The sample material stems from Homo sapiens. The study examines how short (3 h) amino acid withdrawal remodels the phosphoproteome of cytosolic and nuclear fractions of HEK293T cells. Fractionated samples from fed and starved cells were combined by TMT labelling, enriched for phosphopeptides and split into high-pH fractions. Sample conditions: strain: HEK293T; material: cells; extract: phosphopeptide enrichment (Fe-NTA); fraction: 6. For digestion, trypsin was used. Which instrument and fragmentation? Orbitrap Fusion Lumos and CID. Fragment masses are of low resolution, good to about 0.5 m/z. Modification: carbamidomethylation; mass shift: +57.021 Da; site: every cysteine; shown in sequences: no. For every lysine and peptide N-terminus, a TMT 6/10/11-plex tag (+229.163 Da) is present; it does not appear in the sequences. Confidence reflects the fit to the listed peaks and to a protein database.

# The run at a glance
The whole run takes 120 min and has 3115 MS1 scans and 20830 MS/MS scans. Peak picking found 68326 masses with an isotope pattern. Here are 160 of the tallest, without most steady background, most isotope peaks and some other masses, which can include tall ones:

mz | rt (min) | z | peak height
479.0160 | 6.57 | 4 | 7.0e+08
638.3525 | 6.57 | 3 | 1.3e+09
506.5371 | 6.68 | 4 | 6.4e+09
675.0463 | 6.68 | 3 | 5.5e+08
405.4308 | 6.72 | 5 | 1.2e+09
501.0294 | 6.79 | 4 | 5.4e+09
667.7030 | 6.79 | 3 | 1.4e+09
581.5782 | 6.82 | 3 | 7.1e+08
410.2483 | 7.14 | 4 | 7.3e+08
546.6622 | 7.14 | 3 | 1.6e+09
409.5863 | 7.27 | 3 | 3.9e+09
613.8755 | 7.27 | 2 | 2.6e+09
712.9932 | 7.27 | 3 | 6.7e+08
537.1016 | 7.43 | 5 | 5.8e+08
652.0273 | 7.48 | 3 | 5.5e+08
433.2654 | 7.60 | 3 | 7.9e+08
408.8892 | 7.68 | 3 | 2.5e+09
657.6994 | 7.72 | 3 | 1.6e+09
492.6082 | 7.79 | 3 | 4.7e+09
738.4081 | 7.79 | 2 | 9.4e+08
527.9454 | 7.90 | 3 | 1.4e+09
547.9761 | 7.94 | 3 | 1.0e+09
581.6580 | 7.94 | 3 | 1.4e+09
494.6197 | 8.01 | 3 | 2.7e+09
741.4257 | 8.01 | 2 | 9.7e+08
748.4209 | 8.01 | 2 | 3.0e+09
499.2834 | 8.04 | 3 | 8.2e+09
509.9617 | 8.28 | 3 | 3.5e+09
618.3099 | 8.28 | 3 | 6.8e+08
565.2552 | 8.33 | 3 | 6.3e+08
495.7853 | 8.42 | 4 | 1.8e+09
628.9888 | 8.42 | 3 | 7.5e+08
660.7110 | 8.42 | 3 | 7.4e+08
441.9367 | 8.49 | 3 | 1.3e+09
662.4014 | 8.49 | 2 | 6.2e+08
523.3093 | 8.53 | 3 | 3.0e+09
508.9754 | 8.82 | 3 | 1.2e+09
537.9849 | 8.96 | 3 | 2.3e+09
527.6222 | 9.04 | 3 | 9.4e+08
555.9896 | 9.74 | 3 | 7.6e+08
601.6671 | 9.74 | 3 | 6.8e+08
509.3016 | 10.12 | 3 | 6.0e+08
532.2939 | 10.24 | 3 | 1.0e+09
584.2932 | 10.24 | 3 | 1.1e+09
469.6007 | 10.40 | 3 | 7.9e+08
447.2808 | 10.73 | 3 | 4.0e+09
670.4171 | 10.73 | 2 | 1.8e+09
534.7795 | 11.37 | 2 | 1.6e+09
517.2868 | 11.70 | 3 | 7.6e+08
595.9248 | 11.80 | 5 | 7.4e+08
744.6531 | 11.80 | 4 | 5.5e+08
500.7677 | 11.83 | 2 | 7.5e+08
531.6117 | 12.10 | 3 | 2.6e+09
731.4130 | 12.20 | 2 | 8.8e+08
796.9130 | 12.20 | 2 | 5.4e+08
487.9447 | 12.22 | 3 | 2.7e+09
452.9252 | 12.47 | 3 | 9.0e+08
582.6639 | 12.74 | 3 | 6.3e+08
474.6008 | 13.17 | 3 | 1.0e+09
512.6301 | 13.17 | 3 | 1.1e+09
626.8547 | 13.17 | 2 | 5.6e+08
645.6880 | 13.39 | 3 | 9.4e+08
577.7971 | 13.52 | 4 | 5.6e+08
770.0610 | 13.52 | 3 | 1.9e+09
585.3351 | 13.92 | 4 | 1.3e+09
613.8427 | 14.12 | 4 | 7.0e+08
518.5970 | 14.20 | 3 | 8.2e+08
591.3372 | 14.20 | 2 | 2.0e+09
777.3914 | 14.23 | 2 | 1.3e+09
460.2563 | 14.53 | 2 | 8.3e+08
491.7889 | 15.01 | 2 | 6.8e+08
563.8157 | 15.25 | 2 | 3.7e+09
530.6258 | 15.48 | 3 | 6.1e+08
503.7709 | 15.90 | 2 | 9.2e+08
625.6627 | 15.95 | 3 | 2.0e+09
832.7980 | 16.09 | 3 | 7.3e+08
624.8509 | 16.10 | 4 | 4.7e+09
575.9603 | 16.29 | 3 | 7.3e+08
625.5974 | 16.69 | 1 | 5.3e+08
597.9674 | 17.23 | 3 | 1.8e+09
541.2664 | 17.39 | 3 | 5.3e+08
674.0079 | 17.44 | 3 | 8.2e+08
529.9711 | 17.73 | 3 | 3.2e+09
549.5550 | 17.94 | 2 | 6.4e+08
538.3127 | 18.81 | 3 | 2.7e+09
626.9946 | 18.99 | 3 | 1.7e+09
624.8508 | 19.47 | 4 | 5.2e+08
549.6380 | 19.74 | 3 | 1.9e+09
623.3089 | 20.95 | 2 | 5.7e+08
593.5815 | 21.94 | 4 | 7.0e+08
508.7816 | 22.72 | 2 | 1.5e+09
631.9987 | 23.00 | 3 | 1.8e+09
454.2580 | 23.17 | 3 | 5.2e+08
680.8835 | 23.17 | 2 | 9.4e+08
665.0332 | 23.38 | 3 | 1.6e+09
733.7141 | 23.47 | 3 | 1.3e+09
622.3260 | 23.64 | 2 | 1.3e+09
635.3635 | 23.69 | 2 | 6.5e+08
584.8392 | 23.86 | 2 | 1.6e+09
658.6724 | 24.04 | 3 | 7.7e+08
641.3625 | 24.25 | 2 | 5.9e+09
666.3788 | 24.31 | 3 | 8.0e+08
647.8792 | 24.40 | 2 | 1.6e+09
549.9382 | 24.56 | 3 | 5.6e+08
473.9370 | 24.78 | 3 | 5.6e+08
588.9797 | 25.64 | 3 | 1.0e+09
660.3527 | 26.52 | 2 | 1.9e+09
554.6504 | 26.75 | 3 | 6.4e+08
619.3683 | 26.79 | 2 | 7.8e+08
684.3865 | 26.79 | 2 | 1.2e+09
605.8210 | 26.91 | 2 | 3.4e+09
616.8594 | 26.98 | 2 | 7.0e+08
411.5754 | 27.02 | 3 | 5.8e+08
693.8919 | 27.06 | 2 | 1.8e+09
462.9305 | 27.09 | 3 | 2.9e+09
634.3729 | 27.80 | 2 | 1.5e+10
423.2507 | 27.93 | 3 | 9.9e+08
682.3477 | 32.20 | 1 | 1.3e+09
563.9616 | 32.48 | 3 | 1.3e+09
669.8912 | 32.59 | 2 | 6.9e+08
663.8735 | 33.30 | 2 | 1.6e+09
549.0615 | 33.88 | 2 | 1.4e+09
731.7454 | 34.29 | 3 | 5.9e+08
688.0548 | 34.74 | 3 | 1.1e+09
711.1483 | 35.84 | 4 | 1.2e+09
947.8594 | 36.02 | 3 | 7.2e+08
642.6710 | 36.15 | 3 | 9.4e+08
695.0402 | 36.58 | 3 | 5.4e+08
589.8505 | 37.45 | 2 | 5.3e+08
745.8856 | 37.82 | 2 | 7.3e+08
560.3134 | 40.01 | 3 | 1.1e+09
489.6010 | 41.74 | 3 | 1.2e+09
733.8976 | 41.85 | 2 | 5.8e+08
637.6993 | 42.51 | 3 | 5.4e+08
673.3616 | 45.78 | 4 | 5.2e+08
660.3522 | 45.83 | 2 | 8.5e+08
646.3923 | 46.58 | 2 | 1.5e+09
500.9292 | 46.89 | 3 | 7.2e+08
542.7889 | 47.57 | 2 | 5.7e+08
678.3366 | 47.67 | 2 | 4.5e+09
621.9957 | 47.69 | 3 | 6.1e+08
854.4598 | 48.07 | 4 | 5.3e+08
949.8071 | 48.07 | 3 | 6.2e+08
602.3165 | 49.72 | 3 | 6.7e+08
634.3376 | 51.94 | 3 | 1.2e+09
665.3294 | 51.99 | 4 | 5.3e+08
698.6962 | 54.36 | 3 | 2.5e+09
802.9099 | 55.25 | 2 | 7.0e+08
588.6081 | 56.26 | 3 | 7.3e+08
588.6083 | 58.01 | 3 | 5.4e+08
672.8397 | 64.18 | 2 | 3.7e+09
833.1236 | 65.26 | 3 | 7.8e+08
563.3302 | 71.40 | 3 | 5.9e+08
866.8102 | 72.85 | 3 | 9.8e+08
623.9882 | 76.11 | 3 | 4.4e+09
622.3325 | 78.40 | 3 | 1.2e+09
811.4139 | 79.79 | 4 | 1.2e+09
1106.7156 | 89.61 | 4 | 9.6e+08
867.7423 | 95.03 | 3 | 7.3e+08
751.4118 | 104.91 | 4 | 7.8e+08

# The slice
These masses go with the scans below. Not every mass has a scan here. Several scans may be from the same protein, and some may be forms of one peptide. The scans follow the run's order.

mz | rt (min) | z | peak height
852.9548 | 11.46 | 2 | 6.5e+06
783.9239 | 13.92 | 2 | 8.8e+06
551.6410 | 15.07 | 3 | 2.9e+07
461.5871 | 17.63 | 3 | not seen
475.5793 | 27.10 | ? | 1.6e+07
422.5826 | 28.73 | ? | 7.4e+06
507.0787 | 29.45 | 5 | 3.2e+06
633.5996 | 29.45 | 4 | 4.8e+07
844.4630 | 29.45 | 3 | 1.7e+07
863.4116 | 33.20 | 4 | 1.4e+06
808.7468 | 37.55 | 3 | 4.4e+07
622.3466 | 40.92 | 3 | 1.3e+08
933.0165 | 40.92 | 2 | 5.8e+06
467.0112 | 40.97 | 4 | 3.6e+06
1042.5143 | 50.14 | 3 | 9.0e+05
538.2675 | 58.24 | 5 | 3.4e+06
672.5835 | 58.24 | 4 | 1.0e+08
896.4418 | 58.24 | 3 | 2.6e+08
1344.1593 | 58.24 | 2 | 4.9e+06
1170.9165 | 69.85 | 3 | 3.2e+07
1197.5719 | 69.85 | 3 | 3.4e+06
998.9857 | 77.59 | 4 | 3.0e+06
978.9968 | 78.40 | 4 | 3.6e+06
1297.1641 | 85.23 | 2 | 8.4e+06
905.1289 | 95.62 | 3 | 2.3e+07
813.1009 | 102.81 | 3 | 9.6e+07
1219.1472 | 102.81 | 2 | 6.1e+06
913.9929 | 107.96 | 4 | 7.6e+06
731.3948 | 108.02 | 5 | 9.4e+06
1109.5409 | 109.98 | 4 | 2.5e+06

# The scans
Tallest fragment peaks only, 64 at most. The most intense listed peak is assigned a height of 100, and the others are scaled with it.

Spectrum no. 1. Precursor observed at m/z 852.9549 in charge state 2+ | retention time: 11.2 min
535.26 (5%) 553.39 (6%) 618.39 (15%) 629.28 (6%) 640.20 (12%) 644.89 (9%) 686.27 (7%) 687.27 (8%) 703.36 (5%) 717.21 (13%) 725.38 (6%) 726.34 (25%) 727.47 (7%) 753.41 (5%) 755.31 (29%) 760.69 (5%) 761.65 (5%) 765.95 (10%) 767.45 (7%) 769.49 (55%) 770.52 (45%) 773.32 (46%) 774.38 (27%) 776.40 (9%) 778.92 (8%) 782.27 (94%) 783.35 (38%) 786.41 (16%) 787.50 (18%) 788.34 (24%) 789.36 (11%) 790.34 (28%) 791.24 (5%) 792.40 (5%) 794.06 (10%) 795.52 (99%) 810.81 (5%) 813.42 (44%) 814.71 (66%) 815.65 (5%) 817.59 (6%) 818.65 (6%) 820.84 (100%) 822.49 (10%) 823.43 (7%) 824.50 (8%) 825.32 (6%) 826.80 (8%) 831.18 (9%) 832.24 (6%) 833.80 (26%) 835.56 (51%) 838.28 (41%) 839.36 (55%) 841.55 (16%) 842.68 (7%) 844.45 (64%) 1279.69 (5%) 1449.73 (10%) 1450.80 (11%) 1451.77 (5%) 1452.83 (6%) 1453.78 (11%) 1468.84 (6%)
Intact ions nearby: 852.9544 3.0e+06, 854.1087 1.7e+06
Best hit: VKTPT(ph)SQSYR [weak, 40%]; else VKT(ph)PTSQSYR [very weak, 30%]; else VKTPTS(ph)QSYR [very weak, 10%]
These differ only in where the modification sits.
Source protein: Zinc finger protein 281 (ZNF281, Q9Y2X9), if the peptide is right
Fragment matches for the first candidate: 769.49 (b3-H2O) | 787.50 (b3) | 640.20 (y5) | 765.95 (b9++) | 686.27 (b2) | 553.39 (y4) | 535.26 (y4-H2O)

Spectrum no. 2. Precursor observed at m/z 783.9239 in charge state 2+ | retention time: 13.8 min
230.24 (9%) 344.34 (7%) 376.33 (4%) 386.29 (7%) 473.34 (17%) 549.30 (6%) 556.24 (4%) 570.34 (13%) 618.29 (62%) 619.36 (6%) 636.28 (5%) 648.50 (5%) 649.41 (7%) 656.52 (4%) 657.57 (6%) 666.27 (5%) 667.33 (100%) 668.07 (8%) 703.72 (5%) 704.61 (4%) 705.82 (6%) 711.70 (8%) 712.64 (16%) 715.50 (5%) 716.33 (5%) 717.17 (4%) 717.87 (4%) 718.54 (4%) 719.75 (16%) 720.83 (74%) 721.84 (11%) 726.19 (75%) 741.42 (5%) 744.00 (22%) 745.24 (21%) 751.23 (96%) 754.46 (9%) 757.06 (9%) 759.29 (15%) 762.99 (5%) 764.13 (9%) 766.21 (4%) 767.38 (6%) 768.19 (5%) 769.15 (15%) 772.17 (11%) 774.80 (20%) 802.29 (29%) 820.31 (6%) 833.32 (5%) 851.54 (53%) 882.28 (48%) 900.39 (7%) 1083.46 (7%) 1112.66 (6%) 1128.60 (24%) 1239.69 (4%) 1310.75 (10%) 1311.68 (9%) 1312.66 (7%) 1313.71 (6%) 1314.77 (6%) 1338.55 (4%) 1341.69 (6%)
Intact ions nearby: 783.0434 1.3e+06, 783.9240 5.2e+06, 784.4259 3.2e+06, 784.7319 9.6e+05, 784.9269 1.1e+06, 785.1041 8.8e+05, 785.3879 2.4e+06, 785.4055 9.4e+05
Best hit: RYS(ph)PSPPPK [strong, 85%]; else RYSPS(ph)PPPK [very weak, 15%]
These differ only in where the modification sits.
Source protein: Serine/arginine repetitive matrix protein 1 (SRRM1, Q8IYB3)
Fragment matches for the first candidate: 667.33 (y4) | 618.29 (b3-H3PO4) | 851.54 (y6) | 802.29 (b5-H3PO4) | 774.80 (precursor-H2O++) | 473.34 (y2) | 570.34 (y3) | 754.46 (y5) | 649.41 (y4-H2O) | 1083.46 (y8-H3PO4) | 900.39 (b5) | 386.29 (b1) | 619.36 (b3-H3PO4 13C) | 549.30 (b2) | 716.33 (b3) | 715.50 (b4-H3PO4) | 376.33 (y1)

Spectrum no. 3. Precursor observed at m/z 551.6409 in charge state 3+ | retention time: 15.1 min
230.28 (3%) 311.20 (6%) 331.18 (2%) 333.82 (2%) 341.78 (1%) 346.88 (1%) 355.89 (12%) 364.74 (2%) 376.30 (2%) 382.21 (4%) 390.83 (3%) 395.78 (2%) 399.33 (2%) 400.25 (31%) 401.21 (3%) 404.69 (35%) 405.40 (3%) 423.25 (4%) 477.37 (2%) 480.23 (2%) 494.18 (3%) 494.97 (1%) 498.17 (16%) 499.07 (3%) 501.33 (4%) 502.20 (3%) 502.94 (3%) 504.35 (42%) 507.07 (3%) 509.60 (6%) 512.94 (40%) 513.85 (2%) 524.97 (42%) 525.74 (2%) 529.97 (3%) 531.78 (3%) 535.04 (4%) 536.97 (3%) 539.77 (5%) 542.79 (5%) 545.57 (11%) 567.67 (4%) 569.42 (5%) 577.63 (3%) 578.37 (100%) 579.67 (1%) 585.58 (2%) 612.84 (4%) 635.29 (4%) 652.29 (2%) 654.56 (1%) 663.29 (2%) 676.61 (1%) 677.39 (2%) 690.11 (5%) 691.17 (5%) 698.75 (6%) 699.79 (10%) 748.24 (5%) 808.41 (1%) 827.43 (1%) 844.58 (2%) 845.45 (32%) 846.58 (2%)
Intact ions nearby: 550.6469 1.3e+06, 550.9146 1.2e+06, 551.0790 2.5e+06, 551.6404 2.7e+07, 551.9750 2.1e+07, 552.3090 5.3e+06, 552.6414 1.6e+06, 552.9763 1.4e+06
Best hit: TS(ph)PGRPLGTTK [very strong, 99%]
Source protein: UPF0461 protein C5orf24 (C5orf24, Q7Z6I8)
Fragment matches: 578.37 (y3 or y9++) | 404.69 (b5++) | 845.45 (y6) | 400.25 (b2-H3PO4) | 498.17 (b2) | 355.89 (b5-H3PO4++) | 545.57 (precursor-H2O+++) | 539.77 (b9-H3PO4++) | 635.29 (y4) | 423.25 (y6++) | 612.84 (y10-H3PO4++) | 401.21 (b2-H3PO4 13C) | 499.07 (b2 13C) | 846.58 (y6 13C) | 376.30 (y1)

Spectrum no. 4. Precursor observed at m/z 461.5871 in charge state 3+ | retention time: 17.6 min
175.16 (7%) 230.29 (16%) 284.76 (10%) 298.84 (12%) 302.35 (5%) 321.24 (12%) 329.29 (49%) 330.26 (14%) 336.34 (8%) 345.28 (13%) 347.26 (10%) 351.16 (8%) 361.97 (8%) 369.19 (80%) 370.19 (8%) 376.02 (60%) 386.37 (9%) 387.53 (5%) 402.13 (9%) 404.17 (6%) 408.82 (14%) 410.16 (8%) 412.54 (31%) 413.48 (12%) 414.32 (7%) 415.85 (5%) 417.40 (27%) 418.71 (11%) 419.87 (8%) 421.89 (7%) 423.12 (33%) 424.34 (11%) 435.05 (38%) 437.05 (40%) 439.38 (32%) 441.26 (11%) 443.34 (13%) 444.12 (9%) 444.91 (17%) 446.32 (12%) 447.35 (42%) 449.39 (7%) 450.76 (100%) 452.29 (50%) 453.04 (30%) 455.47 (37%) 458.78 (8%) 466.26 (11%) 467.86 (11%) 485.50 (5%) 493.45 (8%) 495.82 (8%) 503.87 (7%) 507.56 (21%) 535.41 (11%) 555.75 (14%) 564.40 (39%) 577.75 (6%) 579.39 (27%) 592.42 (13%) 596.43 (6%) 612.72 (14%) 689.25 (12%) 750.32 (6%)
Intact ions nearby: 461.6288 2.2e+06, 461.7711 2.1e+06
Best hit: RPLPGPS(ph)PPR [very strong, 99%]
Source protein: Regulator of G-protein signaling 12 (RGS12, O14924)
Fragment matches: 450.76 (y8++) | 369.19 (y3) | 376.02 (b5++) | 579.39 (b3-NH3) | 507.56 (b8-H3PO4++ or b7++) | 298.84 (b3++) | 466.26 (b2-NH3) | 347.26 (b4++) | 386.37 (b1) | 370.19 (y3 13C) | 351.16 (y3-H2O) | 458.78 (b7-H3PO4++) | 175.16 (y1) | 596.43 (b3) | 750.32 (b5)

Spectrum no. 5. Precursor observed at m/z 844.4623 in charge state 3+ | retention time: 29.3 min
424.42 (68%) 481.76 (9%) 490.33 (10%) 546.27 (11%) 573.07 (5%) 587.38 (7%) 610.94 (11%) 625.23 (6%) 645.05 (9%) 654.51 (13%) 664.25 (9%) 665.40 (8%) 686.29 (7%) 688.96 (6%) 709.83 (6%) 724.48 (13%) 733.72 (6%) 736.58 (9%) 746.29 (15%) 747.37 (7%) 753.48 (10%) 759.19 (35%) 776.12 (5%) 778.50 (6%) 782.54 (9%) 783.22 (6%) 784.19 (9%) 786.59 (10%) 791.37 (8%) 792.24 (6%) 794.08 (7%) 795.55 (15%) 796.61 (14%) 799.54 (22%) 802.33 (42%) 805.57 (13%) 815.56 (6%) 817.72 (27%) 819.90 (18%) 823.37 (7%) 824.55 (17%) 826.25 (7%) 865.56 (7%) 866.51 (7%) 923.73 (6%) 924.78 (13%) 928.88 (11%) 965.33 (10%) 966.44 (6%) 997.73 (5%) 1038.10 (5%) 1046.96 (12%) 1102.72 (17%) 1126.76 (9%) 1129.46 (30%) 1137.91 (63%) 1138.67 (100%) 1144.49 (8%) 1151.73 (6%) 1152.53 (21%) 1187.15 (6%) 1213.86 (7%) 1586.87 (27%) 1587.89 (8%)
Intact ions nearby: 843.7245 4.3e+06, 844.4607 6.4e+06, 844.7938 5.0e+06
Best hit: KVELSES(ph)EEDKGGK [strong, 90%]; else KVELS(ph)ESEEDKGGK [very weak, 10%]
These differ only in where the modification sits.
Source protein: Serine/arginine repetitive matrix protein 1 (SRRM1, Q8IYB3)
Fragment matches for the first candidate: 424.42 (y4++) | 802.33 (y10++) | 759.19 (y9++) | 1586.87 (b10-H3PO4) | 610.94 (y7++) | 546.27 (y6++) | 490.33 (y3) | 753.48 (y10-H3PO4++) | 481.76 (y5++) | 736.58 (b9-H3PO4++) | 1126.76 (b6-H2O) | 1587.89 (b10-H3PO4 13C) | 587.38 (b1) | 1213.86 (b7-H3PO4) | 709.83 (y9-H3PO4++) | 923.73 (y12++) | 815.56 (b3) | 997.73 (b5-H2O)

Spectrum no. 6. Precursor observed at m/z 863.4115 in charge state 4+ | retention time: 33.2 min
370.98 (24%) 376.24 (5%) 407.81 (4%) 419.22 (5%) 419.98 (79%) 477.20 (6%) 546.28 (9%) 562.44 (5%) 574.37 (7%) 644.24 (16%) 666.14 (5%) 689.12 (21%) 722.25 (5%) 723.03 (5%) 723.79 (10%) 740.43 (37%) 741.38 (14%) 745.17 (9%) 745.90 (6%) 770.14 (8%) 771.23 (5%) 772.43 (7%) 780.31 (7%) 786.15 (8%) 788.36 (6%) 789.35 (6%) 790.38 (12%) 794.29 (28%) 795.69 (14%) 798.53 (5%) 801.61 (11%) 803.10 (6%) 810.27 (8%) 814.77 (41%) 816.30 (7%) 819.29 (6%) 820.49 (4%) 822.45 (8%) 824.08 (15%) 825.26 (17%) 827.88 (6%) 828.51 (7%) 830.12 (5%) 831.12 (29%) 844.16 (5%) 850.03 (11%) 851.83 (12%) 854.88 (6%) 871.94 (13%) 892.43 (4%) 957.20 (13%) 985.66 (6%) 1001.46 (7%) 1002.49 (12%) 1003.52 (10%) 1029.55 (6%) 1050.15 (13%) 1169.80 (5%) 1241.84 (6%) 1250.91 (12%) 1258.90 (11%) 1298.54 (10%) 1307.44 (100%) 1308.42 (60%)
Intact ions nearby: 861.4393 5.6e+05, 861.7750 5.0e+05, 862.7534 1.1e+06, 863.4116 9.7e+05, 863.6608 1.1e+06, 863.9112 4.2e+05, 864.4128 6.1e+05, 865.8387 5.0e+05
Best hit: KTGS(ph)PGGPGVSGGS(ph)PAGGAGGGSSGLPPS(ph)TK [very weak, 35%]; else KTGS(ph)PGGPGVS(ph)GGSPAGGAGGGSSGLPPS(ph)TK [very weak, 20%]; else KTGS(ph)PGGPGVSGGS(ph)PAGGAGGGSSGLPPST(ph)K [very weak, 10%]; else KT(ph)GSPGGPGVSGGS(ph)PAGGAGGGSSGLPPS(ph)TK [very weak, 5%]
These differ only in where the modification sits.
Source protein: Cytoplasmic dynein 1 light intermediate chain 1 (DYNC1LI1, Q9Y6G9), if the peptide is right
Fragment matches for the first candidate: 1307.44 (b26++) | 419.98 (y5++) | 740.43 (y5-H3PO4 or b13-H3PO4++) | 370.98 (y5-H3PO4++ or y4++) | 689.12 (b10++) | 644.24 (y3) | 824.08 (b14-H3PO4++) | 957.20 (b16++ or y19-H2O++) | 1250.91 (b25++) | 1298.54 (b26-H2O++ or b26-NH3++) | 546.28 (y3-H3PO4) | 770.14 (y15++) | 477.20 (y2) | 376.24 (y1) | 407.81 (b4-H3PO4++)

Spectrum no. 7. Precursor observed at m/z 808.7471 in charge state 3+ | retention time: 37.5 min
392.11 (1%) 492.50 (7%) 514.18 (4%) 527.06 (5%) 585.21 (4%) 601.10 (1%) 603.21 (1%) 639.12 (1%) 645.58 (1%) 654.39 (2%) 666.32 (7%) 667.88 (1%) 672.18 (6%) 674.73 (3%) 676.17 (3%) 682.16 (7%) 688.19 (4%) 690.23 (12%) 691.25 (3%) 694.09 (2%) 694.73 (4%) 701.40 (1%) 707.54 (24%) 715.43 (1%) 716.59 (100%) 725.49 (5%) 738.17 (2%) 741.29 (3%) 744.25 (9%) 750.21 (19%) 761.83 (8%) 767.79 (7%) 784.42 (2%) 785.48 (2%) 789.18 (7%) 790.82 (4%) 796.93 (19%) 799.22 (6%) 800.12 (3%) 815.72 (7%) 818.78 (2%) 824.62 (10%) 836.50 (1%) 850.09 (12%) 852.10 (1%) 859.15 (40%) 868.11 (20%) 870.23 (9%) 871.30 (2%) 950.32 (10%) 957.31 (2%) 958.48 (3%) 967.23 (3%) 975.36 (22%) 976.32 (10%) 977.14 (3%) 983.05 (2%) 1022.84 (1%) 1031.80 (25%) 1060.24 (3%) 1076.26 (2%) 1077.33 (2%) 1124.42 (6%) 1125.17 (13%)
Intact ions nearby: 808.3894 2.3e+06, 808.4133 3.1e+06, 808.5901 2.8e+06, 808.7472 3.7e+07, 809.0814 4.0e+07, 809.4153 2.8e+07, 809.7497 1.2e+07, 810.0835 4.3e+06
Best hit: KPVTVS(ph)PTTPTSPTEGEAS [moderate, 75%]; else KPVT(ph)VSPTTPTSPTEGEAS [very weak, 20%]
These differ only in where the modification sits.
Source protein: Cytoplasmic dynein 1 light intermediate chain 1 (DYNC1LI1, Q9Y6G9)
Fragment matches for the first candidate: 716.59 (b9-H2O++) | 859.15 (b12-H2O++) | 1031.80 (b15++) | 975.36 (y10) | 868.11 (b12++) | 690.23 (y7) | 824.62 (b11++) | 976.32 (y10 13C) | 527.06 (b6-H3PO4++) | 1060.24 (b16++) | 967.23 (b14++) | 691.25 (y7 13C)

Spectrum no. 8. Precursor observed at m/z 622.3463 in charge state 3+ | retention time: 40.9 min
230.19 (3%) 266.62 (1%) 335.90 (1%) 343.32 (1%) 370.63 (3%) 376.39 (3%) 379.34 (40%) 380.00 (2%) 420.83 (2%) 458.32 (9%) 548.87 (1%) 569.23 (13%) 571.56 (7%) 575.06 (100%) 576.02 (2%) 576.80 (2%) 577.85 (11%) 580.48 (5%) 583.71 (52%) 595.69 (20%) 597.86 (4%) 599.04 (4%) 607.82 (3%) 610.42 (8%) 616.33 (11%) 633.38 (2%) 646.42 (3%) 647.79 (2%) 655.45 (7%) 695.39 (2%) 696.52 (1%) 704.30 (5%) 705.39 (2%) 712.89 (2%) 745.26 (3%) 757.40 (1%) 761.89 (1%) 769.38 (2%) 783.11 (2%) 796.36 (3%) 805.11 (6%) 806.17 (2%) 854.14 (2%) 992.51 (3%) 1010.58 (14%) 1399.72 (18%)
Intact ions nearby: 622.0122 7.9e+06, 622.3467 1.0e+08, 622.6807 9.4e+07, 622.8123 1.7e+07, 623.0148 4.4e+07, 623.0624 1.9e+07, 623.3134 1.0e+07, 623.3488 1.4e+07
Best hit: LDIPTGTT(ph)PQRK [strong, 95%]; else LDIPTGT(ph)TPQRK [very weak, 5%]
These differ only in where the modification sits.
Source protein: Kinesin-like protein KIF11 (KIF11, P52732)
Fragment matches for the first candidate: 379.34 (y4++) | 1010.58 (b8-H3PO4) | 616.33 (precursor-H2O+++) | 458.32 (b2) | 571.56 (b3) | 655.45 (y10-H3PO4++) | 704.30 (y10++) | 599.04 (y9-H3PO4++) | 376.39 (y1) | 420.83 (y5-H3PO4++) | 769.38 (b5) | 695.39 (y10-H2O++) | 343.32 (b1)

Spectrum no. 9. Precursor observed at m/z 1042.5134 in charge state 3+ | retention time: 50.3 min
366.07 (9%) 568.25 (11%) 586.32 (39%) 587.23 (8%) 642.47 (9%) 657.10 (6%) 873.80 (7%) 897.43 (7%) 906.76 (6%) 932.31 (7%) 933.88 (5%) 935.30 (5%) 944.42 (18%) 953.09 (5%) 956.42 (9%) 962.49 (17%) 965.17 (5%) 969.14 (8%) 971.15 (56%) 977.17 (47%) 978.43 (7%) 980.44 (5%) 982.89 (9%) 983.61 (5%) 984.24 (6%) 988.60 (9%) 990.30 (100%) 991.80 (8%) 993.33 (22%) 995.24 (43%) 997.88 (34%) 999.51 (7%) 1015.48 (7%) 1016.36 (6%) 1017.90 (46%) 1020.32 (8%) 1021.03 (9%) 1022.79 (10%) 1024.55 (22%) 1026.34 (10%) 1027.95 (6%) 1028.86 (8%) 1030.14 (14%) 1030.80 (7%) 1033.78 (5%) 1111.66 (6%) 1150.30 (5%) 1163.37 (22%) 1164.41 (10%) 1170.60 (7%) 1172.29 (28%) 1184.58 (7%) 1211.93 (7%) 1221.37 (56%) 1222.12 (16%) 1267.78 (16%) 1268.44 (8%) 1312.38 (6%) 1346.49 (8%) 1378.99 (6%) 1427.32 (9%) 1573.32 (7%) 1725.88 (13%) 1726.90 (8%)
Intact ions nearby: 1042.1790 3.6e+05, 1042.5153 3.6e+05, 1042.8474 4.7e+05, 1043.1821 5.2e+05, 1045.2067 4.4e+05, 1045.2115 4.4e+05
Best hit: not identified

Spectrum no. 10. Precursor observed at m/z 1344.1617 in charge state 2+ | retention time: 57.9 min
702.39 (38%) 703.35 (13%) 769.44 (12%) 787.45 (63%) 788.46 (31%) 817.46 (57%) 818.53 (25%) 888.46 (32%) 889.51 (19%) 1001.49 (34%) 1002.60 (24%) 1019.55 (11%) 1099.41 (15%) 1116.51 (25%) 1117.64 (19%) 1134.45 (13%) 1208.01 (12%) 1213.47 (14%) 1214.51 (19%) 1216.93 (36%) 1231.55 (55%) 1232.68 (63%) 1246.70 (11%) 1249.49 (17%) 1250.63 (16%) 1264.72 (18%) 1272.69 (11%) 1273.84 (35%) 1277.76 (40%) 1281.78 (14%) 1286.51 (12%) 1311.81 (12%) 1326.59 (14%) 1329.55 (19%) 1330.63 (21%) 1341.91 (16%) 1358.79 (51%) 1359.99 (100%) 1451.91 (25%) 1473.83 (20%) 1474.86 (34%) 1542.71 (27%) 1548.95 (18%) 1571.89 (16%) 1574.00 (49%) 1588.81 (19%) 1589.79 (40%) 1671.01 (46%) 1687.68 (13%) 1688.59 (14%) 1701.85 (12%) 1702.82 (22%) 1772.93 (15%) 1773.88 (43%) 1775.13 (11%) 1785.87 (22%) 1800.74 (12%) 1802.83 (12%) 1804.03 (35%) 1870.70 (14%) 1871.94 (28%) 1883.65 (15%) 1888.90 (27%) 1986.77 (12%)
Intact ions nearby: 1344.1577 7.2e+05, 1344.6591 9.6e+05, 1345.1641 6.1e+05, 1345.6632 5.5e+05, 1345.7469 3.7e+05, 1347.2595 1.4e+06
Best hit: KDDS(ph)DDDGGGWITPSNIK [very strong, 99%]
Source protein: RNA-binding protein NOB1 (NOB1, Q9ULX3)
Fragment matches: 787.45 (y5) | 817.46 (b3) | 1231.55 (b7-H3PO4) | 1358.79 (y11) | 702.39 (b2) | 1001.49 (b5-H3PO4 or y7) | 888.46 (y6) | 788.46 (y5 13C) | 1116.51 (b6-H3PO4) | 818.53 (b3 13C) | 1473.83 (y12) | 1117.64 (b6-H3PO4 13C) | 1329.55 (b7) | 1588.81 (y13) | 1214.51 (b6) | 889.51 (y6 13C) | 1772.93 (y15-H3PO4) | 1099.41 (b5) | 1870.70 (y15) | 703.35 (b2 13C) | 1802.83 (b13-H3PO4) | 769.44 (y5-H2O) | 1701.85 (b12-H3PO4)

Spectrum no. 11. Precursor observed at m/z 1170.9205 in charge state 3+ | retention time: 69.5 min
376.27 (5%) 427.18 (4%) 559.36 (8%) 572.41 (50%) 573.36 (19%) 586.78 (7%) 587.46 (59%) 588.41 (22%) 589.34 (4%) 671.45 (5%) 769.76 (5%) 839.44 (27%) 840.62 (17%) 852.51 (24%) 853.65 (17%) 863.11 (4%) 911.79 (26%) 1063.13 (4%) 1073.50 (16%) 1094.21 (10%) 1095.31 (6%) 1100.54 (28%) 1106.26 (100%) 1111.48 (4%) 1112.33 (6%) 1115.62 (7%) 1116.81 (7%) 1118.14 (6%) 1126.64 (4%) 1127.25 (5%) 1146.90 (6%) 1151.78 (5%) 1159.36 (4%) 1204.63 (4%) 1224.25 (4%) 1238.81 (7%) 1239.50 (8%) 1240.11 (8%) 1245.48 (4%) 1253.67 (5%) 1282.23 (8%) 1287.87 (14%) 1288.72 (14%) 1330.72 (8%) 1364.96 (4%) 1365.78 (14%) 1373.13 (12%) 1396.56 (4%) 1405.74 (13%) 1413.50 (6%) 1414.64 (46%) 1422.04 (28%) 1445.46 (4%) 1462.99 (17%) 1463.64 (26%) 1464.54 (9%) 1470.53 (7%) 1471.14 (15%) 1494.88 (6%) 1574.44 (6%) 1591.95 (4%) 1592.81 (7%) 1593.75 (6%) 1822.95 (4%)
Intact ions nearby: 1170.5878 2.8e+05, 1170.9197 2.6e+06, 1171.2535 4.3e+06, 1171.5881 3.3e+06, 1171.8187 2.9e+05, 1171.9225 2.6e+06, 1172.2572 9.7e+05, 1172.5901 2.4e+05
Best hit: KPPAPPS(ph)PVQSQS(ph)PSTNWS(ph)PAVPVK [weak, 60%]; else KPPAPPS(ph)PVQS(ph)QSPSTNWS(ph)PAVPVK [very weak, 15%]; else KPPAPPSPVQS(ph)QS(ph)PSTNWS(ph)PAVPVK [very weak, 10%]; else KPPAPPS(ph)PVQSQS(ph)PST(ph)NWSPAVPVK [very weak, 5%]
These differ only in where the modification sits.
Source protein: Serine/arginine repetitive matrix protein 1 (SRRM1, Q8IYB3)
Fragment matches for the first candidate: 587.46 (b1) | 572.41 (y3) | 1414.64 (y23++) | 1100.54 (y18-H3PO4++) | 839.44 (y6) | 911.79 (b13-H3PO4++) | 852.51 (b4) | 588.41 (b1 13C) | 573.36 (y3 13C) | 1462.99 (y24++) | 840.62 (y6 13C) | 1288.72 (y9-H2O) | 1287.87 (b19-H3PO4++) | 1365.78 (y22++) | 1094.21 (b16-H2O++) | 559.36 (a1) | 1115.62 (b7-H3PO4) | 1494.88 (y11) | 671.45 (y4) | 376.27 (y1) | 1591.95 (y12) | 1111.48 (b17-H3PO4++)

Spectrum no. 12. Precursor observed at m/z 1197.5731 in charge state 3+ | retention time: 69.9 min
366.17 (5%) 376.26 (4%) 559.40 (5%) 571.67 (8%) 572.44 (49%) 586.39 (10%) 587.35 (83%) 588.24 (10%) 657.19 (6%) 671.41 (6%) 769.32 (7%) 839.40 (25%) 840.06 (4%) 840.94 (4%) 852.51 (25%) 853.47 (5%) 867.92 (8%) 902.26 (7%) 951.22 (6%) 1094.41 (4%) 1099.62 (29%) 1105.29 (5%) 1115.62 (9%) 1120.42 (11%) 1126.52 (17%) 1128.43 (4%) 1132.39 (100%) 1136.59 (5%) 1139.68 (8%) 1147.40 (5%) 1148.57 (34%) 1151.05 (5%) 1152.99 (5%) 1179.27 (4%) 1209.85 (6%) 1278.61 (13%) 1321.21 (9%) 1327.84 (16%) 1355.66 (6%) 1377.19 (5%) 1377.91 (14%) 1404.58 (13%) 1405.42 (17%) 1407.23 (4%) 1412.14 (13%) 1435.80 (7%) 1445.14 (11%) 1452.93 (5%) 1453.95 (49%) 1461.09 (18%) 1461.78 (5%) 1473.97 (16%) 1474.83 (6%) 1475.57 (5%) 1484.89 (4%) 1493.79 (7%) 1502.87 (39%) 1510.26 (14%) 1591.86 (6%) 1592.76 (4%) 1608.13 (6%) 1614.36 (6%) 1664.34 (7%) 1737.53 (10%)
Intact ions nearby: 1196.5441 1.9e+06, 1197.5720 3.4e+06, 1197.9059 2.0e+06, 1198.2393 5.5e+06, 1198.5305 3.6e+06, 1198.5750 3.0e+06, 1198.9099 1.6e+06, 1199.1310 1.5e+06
Best hit: KPPAPPS(ph)PVQS(ph)QS(ph)PSTNWS(ph)PAVPVK [strong, 90%]
Source protein: Serine/arginine repetitive matrix protein 1 (SRRM1, Q8IYB3)
Fragment matches: 1132.39 (y17-H2O++ or y17-NH3++) | 587.35 (b1) | 1453.95 (y23++) | 572.44 (y3) | 1502.87 (y24++) | 852.51 (b4) | 839.40 (y6) | 1461.09 (b22-H3PO4++ or b21++) | 1405.42 (y22++ or y23-H3PO4++) | 1327.84 (b19-H3PO4++) | 1510.26 (b22++) | 1412.14 (b21-H3PO4++) | 1445.14 (y23-H2O++) | 588.24 (b1 13C) | 1115.62 (b7-H3PO4) | 1321.21 (y21-H3PO4++ or y20++) | 867.92 (b12-H3PO4++) | 769.32 (b10++) | 951.22 (b13-H3PO4++) | 671.41 (y4) | 1591.86 (y12) | 1608.13 (b24++) | 853.47 (b4 13C) | 1151.05 (b17-H3PO4++) | 559.40 (a1) | 376.26 (y1) | 1592.76 (y12 13C)

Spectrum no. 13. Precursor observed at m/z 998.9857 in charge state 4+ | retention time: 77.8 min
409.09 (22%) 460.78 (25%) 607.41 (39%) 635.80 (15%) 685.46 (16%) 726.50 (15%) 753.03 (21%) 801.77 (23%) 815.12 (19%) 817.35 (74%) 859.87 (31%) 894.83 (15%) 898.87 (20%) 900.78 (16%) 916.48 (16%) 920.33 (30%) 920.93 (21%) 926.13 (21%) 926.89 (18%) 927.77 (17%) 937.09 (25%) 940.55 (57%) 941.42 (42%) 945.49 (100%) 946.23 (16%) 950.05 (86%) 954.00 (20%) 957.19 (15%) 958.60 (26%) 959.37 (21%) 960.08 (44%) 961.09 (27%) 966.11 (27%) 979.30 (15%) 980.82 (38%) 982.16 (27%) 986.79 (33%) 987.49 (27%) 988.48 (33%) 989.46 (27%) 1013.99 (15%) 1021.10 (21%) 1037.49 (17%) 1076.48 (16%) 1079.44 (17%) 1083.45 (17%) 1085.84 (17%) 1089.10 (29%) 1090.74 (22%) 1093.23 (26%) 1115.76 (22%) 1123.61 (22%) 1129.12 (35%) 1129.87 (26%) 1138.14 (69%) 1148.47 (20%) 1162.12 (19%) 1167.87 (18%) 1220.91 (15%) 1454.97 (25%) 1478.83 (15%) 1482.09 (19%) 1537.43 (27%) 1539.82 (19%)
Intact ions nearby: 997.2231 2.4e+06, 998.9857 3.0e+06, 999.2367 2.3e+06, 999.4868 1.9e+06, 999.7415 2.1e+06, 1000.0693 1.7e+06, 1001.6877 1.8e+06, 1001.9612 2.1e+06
Best hit: RAS(ph)AGPAPGPVVTAEGLHPSLPS(ph)PTGNST(ph)PLGSSK [weak, 60%]; else RAS(ph)AGPAPGPVVTAEGLHPSLPSPT(ph)GNST(ph)PLGSSK [very weak, 15%]; else RAS(ph)AGPAPGPVVTAEGLHPSLPS(ph)PTGNS(ph)TPLGSSK [very weak, 10%]; else RAS(ph)AGPAPGPVVTAEGLHPSLPSPTGNS(ph)T(ph)PLGSSK [very weak, 5%]
These differ only in where the modification sits.
Source protein: TBC1 domain family member 10B (TBC1D10B, Q4KMP7)
Fragment matches for the first candidate: 817.35 (y6) | 1138.14 (b21++) | 940.55 (b18-H3PO4++) | 607.41 (y4) | 1129.12 (b21-H2O++) | 859.87 (y14++) | 920.33 (b7) | 1089.10 (b21-H3PO4++) | 987.49 (y8-H3PO4) | 1537.43 (y28++) | 1454.97 (b27++) | 920.93 (b17++) | 1162.12 (y20++) | 1539.82 (b29-H3PO4++) | 916.48 (y15++) | 685.46 (b12++) | 635.80 (b11++)

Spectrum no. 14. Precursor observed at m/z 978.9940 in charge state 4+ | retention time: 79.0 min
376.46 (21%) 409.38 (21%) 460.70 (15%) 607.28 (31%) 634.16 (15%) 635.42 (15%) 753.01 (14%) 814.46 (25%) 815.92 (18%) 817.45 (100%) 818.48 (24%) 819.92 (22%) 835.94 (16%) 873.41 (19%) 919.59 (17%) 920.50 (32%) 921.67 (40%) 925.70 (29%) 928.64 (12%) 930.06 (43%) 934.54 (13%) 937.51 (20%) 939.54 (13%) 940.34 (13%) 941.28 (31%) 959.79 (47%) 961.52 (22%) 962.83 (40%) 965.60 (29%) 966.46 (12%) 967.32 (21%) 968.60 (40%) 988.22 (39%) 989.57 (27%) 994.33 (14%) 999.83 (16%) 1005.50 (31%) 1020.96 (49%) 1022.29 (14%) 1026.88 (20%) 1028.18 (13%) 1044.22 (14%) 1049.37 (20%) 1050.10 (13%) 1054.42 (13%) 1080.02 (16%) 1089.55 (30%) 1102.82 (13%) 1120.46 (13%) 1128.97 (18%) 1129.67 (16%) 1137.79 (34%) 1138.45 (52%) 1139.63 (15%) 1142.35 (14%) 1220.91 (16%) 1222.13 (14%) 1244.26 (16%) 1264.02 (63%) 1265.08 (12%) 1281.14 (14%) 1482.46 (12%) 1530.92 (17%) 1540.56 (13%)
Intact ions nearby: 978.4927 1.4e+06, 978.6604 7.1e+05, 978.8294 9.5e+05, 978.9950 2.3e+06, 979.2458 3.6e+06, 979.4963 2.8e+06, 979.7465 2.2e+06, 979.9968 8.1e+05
Best hit: RAS(ph)AGPAPGPVVTAEGLHPSLPS(ph)PTGNSTPLGSSK [weak, 40%]; else RAS(ph)AGPAPGPVVTAEGLHPSLPSPTGNST(ph)PLGSSK [very weak, 15%]; else RASAGPAPGPVVT(ph)AEGLHPSLPS(ph)PTGNSTPLGSSK [very weak, 10%]; else RAS(ph)AGPAPGPVVTAEGLHPSLPSPT(ph)GNSTPLGSSK [very weak, 10%]
These differ only in where the modification sits.
Source protein: TBC1 domain family member 10B (TBC1D10B, Q4KMP7), if the peptide is right
Fragment matches for the first candidate: 817.45 (y6) | 1138.45 (b21++) | 968.60 (y17++) | 988.22 (y18-H3PO4++) | 1137.79 (b22-H3PO4++ or y21-H3PO4++) | 920.50 (b7) | 1005.50 (y8) | 607.28 (y4) | 1089.55 (b21-H3PO4++ or b32-H3PO4+++) | 818.48 (y6 13C) | 819.92 (y14++) | 409.38 (y6++) | 919.59 (y17-H3PO4++ or b8-H3PO4) | 835.94 (b15++) | 460.70 (b7++ or b8-H3PO4++)

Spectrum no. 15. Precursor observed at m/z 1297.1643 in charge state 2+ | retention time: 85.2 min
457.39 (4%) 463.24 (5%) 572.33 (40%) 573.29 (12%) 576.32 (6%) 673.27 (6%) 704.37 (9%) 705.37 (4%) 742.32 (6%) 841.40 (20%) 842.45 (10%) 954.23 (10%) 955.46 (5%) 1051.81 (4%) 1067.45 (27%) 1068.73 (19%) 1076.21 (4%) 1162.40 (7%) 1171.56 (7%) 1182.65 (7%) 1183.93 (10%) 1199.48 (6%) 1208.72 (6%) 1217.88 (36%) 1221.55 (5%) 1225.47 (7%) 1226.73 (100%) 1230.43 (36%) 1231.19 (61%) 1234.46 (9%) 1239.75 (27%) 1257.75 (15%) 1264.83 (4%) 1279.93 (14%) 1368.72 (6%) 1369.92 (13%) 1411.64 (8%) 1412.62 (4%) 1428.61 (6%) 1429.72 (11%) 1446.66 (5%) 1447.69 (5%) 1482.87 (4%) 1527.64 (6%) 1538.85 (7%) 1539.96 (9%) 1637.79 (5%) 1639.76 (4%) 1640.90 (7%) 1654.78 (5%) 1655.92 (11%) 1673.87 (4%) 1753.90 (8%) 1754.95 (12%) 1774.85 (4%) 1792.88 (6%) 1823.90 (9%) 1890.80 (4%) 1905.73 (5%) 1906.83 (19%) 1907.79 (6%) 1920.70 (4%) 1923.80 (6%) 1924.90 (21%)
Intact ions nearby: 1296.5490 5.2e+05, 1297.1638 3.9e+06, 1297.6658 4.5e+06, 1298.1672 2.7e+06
Best hit: VQDTS(ph)NTGLGEDIIHQLSK [weak, 60%]; else VQDTSNT(ph)GLGEDIIHQLSK [very weak, 35%]
These differ only in where the modification sits.
Source protein: WD repeat-containing protein 75 (WDR75, Q8IWA0)
Fragment matches for the first candidate: 572.33 (b3) | 1067.45 (y7) | 841.40 (y5) | 1068.73 (y17++) | 573.29 (b3 13C) | 842.45 (y5 13C) | 954.23 (b6) | 704.37 (y4) | 1753.90 (y14) | 1411.64 (b11) | 1182.65 (y8) | 1225.47 (b9) | 1538.85 (y12) | 576.32 (y3) | 1368.72 (y10) | 673.27 (b4) | 742.32 (b5-H3PO4) | 1428.61 (b12-H3PO4) | 1923.80 (y16-H3PO4) | 463.24 (y2) | 1654.78 (b14-H3PO4) | 1412.62 (b11 13C) | 1920.70 (y15) | 705.37 (y4 13C) | 457.39 (b2)

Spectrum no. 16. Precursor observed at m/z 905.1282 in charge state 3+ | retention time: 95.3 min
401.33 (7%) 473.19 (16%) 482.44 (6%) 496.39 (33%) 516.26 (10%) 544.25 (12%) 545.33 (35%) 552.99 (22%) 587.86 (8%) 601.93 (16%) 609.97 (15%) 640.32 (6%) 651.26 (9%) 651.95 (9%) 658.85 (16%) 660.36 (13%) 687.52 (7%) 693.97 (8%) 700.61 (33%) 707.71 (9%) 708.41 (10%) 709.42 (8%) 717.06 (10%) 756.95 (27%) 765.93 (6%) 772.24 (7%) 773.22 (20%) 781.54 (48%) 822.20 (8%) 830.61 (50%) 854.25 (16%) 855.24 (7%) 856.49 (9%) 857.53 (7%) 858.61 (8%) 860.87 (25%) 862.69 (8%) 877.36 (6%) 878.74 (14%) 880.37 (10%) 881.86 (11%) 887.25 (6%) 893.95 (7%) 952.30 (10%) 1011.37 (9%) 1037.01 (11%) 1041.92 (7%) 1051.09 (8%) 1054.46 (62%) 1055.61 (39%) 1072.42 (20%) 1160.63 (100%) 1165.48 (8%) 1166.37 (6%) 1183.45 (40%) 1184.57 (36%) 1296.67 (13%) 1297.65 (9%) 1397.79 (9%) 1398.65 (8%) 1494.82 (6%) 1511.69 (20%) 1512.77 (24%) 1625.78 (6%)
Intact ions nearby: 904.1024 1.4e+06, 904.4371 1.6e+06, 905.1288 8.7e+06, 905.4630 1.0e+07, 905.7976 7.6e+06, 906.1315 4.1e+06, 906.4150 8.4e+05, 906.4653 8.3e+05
Best hit: SSS(ph)APNVHINTIEPVNIDDLIR [weak, 40%]; else S(ph)SSAPNVHINTIEPVNIDDLIR [very weak, 30%]; else SS(ph)SAPNVHINTIEPVNIDDLIR [very weak, 30%]
These differ only in where the modification sits.
Source protein: Serine/threonine-protein kinase B-raf (BRAF, P15056)
Fragment matches for the first candidate: 1054.46 (y9) | 830.61 (b13++) | 781.54 (b13-H3PO4++) | 1183.45 (y10) | 1055.61 (y9 13C) | 1184.57 (y10 13C) | 545.33 (b8++) | 496.39 (b8-H3PO4++) | 552.99 (b9-H3PO4++ or b3-H2O) | 1072.42 (b8-NH3 or y19++) | 1511.69 (y13) | 601.93 (b9++) | 473.19 (b3-H3PO4) | 658.85 (b10++) | 854.25 (b7-H3PO4) | 609.97 (b10-H3PO4++) | 878.74 (b14++) | 660.36 (b11-H3PO4++) | 1296.67 (y11) | 544.25 (b4-H3PO4) | 1037.01 (y18++) | 881.86 (y15++) | 952.30 (b7) | 516.26 (y4) | 717.06 (b12-H3PO4++) | 1297.65 (y11 13C) | 1397.79 (y12) | 858.61 (y7) | 1165.48 (y10-H2O) | 1398.65 (y12 13C) | 855.24 (b7-H3PO4 13C) | 401.33 (y3) | 1041.92 (b17++) | 1166.37 (y10-H2O 13C) | 765.93 (b12++)

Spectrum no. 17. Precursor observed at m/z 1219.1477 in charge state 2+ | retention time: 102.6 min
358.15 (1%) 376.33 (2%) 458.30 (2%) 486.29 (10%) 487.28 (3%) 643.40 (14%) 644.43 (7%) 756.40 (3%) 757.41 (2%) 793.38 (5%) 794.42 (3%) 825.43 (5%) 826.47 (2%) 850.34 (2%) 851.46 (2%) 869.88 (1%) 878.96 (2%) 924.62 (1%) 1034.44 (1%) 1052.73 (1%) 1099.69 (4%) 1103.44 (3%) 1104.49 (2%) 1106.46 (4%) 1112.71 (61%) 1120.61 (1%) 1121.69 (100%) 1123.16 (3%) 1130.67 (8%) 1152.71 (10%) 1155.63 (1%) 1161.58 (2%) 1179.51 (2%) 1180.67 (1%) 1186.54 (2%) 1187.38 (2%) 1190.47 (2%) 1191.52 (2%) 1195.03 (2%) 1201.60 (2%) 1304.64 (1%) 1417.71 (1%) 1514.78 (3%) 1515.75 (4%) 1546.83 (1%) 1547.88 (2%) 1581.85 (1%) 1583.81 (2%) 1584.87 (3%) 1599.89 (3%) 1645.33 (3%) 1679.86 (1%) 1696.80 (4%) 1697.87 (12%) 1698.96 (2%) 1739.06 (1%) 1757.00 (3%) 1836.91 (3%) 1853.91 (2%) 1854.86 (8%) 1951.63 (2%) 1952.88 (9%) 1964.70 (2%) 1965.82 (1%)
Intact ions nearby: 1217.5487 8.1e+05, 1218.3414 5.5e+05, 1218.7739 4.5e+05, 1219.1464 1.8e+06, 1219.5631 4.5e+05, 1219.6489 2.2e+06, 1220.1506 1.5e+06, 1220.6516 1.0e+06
Best hit: QQPPLGPSS(ph)SLLS(ph)LPGLK [weak, 45%]; else QQPPLGPSSS(ph)LLS(ph)LPGLK [weak, 45%]; else QQPPLGPS(ph)SSLLS(ph)LPGLK [very weak, 10%]
These differ only in where the modification sits.
Source protein: TBC1 domain family member 10B (TBC1D10B, Q4KMP7)
Fragment matches for the first candidate: 643.40 (y4) | 486.29 (b2) | 1854.86 (y15) | 644.43 (y4 13C) | 793.38 (b5) | 825.43 (y6-H3PO4) | 1696.80 (b14-H3PO4) | 756.40 (y5) | 1103.44 (b9-H3PO4) | 1836.91 (y15-H2O) | 487.28 (b2 13C) | 1757.00 (y15-H3PO4) | 1514.78 (b12) | 1584.87 (b13-H3PO4 13C) | 1583.81 (b13-H3PO4) | 850.34 (b6) | 1190.47 (b10-H3PO4) | 878.96 (y15-H3PO4++) | 826.47 (y6-H3PO4 13C) | 376.33 (y1) | 1104.49 (b9-H3PO4 13C) | 1191.52 (b10-H3PO4 13C) | 1853.91 (y16-H3PO4) | 1201.60 (b9) | 1546.83 (y13-H3PO4)

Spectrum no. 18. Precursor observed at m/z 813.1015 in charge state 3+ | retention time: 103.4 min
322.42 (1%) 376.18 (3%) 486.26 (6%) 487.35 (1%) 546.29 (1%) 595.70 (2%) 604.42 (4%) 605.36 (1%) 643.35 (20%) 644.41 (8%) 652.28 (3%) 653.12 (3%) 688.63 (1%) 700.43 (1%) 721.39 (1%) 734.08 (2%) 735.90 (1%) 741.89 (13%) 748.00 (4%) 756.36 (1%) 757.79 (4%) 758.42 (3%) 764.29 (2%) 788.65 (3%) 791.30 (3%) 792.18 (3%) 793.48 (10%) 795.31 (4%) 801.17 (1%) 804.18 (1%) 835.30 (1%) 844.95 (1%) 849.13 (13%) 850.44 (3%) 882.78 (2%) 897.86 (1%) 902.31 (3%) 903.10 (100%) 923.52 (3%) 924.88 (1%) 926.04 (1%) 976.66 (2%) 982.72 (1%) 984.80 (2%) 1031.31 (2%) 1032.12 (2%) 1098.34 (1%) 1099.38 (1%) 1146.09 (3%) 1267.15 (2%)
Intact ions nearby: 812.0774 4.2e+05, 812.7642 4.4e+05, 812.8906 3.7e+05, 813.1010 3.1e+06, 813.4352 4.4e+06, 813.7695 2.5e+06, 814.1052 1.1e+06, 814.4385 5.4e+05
Best hit: QQPPLGPSSS(ph)LLS(ph)LPGLK [very weak, 35%]; else QQPPLGPSS(ph)SLLS(ph)LPGLK [very weak, 35%]; else QQPPLGPS(ph)SSLLS(ph)LPGLK [very weak, 30%]
These differ only in where the modification sits.
Source protein: TBC1 domain family member 10B (TBC1D10B, Q4KMP7)
Fragment matches for the first candidate: 643.35 (y4) | 849.13 (b14-H3PO4++) | 793.48 (b5) | 644.41 (y4 13C) | 486.26 (b2) | 757.79 (b12++) | 923.52 (y6) | 376.18 (y1) | 850.44 (b6) | 976.66 (y16++) | 487.35 (b2 13C)

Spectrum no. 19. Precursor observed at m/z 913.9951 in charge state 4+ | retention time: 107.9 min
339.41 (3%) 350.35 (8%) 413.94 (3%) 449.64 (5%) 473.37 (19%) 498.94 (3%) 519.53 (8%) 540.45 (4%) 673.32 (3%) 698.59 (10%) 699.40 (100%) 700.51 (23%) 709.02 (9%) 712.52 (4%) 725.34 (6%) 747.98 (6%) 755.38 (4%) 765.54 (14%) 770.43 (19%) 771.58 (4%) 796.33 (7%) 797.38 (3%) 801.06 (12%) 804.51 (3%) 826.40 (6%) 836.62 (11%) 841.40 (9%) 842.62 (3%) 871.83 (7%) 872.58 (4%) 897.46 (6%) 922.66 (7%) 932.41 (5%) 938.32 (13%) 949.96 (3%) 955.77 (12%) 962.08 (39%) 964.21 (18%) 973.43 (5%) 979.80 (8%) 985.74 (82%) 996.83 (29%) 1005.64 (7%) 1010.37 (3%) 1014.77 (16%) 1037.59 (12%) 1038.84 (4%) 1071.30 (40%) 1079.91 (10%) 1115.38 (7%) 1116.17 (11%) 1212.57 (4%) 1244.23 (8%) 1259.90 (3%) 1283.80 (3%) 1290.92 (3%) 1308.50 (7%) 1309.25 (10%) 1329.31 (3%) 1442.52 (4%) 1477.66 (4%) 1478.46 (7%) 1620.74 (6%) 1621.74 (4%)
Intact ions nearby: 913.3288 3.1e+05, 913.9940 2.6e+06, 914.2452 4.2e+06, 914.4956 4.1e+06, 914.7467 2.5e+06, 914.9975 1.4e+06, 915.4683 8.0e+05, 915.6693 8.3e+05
Best hit: AVAAAAAAAVT(ph)PAAIAAATTTLAQEEPVAAPEPK [strong, 90%]
Source protein: Serine/arginine repetitive matrix protein 1 (SRRM1, Q8IYB3)
Fragment matches: 699.40 (y4) | 1071.30 (b22-H2O++) | 700.51 (y4 13C) | 473.37 (y2) | 770.43 (y5) | 964.21 (b20-H2O++) | 1014.77 (b21-H2O++) | 765.54 (b15++) | 801.06 (b16++) | 1037.59 (y8) | 836.62 (b17++) | 1079.91 (b22++) | 709.02 (b14++) | 841.40 (y6) | 350.35 (y4++) | 1244.23 (b25++) | 826.40 (b8) | 897.46 (b9) | 747.98 (y12++) | 712.52 (y11++) | 771.58 (y5 13C) | 755.38 (b7) | 804.51 (y13++) | 1329.31 (y24++) | 1259.90 (b26-H3PO4++)

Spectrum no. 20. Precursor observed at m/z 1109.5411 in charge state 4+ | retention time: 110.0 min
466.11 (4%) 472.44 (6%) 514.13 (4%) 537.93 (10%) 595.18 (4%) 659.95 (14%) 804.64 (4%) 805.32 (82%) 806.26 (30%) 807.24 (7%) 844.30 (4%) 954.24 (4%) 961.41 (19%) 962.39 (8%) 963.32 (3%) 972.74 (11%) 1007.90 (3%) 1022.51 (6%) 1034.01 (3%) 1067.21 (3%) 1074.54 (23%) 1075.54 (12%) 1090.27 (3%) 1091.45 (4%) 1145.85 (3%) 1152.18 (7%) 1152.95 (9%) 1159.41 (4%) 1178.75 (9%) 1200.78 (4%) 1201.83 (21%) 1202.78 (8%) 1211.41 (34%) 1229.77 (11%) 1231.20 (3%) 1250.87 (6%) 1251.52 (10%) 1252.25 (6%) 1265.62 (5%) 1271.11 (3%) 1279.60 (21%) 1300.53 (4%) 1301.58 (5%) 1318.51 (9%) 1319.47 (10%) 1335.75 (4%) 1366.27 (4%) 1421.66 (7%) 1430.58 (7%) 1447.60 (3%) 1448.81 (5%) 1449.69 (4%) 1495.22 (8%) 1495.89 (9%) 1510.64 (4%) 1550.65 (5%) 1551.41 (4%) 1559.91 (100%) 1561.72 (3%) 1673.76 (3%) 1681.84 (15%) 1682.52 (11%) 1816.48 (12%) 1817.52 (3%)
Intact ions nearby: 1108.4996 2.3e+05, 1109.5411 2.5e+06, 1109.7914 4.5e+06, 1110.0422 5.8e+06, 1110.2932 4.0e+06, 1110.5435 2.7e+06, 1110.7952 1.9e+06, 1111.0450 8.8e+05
Best hit: SVPTFTVIPEGPRSPS(ph)PLMVVDNEEEPMEGVPLEQYR [weak, 50%]; else SVPTFTVIPEGPRS(ph)PSPLMVVDNEEEPMEGVPLEQYR [weak, 40%]
These differ only in where the modification sits.
Source protein: INO80 complex subunit B (INO80B, Q9C086)
Fragment matches for the first candidate: 805.32 (y6) | 806.26 (y6 13C) | 1074.54 (b8) | 1201.83 (b20++) | 961.41 (y8) | 659.95 (y11++) | 1075.54 (b8 13C) | 537.93 (b8++) | 1251.52 (b21++) | 1152.95 (b20-H3PO4++ or y30-H2O+++) | 1318.51 (y11) | 962.39 (y8 13C) | 1152.18 (b19++) | 1301.58 (y11-NH3) | 1510.64 (b26-H3PO4++) | 595.18 (y4) | 466.11 (y3) | 1673.76 (b28++) | 1447.60 (y12)

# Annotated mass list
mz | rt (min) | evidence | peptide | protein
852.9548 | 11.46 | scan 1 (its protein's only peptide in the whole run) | VKTPT(ph)SQSYR (only a guess) | ZNF281, if the peptide is right (rests on one peptide)
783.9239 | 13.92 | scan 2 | RYS(ph)PSPPPK (site uncertain) | SRRM1
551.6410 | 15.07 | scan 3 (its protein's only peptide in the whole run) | TS(ph)PGRPLGTTK | C5orf24 (rests on one peptide)
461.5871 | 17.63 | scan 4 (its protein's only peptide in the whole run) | RPLPGPS(ph)PPR | RGS12 (rests on one peptide)
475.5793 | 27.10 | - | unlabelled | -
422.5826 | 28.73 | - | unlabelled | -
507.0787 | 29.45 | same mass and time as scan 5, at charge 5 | KVELSES(ph)EEDKGGK (site uncertain) | SRRM1
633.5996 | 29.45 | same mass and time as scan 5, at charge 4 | KVELSES(ph)EEDKGGK (site uncertain) | SRRM1
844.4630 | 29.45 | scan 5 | KVELSES(ph)EEDKGGK (site uncertain) | SRRM1
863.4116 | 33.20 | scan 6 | KTGS(ph)PGGPGVSGGS(ph)PAGGAGGGSSGLPPS(ph)TK (only a guess) | DYNC1LI1, if the peptide is right
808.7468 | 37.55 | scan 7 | KPVTVS(ph)PTTPTSPTEGEAS (site uncertain) | DYNC1LI1
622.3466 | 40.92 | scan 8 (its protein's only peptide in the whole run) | LDIPTGTT(ph)PQRK (site uncertain) | KIF11 (rests on one peptide)
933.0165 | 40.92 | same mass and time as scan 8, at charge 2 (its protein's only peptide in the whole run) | LDIPTGTT(ph)PQRK (site uncertain) | KIF11 (rests on one peptide)
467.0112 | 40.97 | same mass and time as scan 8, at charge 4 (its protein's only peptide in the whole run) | LDIPTGTT(ph)PQRK (site uncertain) | KIF11 (rests on one peptide)
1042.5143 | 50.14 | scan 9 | unlabelled | -
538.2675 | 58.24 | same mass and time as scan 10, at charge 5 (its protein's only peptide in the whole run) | KDDS(ph)DDDGGGWITPSNIK | NOB1 (rests on one peptide)
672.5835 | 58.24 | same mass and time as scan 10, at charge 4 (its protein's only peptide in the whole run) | KDDS(ph)DDDGGGWITPSNIK | NOB1 (rests on one peptide)
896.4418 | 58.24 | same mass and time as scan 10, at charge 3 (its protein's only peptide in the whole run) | KDDS(ph)DDDGGGWITPSNIK | NOB1 (rests on one peptide)
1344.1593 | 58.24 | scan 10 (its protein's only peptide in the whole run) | KDDS(ph)DDDGGGWITPSNIK | NOB1 (rests on one peptide)
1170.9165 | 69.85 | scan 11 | KPPAPPS(ph)PVQSQS(ph)PSTNWS(ph)PAVPVK (site uncertain) | SRRM1
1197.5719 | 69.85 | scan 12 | KPPAPPS(ph)PVQS(ph)QS(ph)PSTNWS(ph)PAVPVK | SRRM1
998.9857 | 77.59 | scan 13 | RAS(ph)AGPAPGPVVTAEGLHPSLPS(ph)PTGNST(ph)PLGSSK (site uncertain) | TBC1D10B
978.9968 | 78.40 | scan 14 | RAS(ph)AGPAPGPVVTAEGLHPSLPS(ph)PTGNSTPLGSSK (only a guess) | TBC1D10B, if the peptide is right
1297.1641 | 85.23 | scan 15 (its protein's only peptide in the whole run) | VQDTS(ph)NTGLGEDIIHQLSK (site uncertain) | WDR75 (rests on one peptide)
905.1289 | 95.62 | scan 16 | SSS(ph)APNVHINTIEPVNIDDLIR (site uncertain) | BRAF
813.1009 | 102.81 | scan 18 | QQPPLGPSSS(ph)LLS(ph)LPGLK (site uncertain) | TBC1D10B
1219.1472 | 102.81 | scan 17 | QQPPLGPSS(ph)SLLS(ph)LPGLK (site uncertain) | TBC1D10B
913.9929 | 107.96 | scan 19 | AVAAAAAAAVT(ph)PAAIAAATTTLAQEEPVAAPEPK | SRRM1
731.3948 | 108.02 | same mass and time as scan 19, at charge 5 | AVAAAAAAAVT(ph)PAAIAAATTTLAQEEPVAAPEPK | SRRM1
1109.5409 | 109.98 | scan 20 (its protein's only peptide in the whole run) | SVPTFTVIPEGPRSPS(ph)PLMVVDNEEEPMEGVPLEQYR (site uncertain) | INO80B (rests on one peptide)

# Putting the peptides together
- Scans 2, 5, 11, 12 and 19: 4 peptides of Serine/arginine repetitive matrix protein 1 (SRRM1, Q8IYB3). These scans cover residues 459-472, 603-611, 763-787 and 836-869 of its 904 residues.
- Scans 13, 17 and 18: 2 peptides of TBC1 domain family member 10B (TBC1D10B, Q4KMP7). These scans cover residues 649-666 and 685-719 of its 808 residues. Scan 14 may belong here too.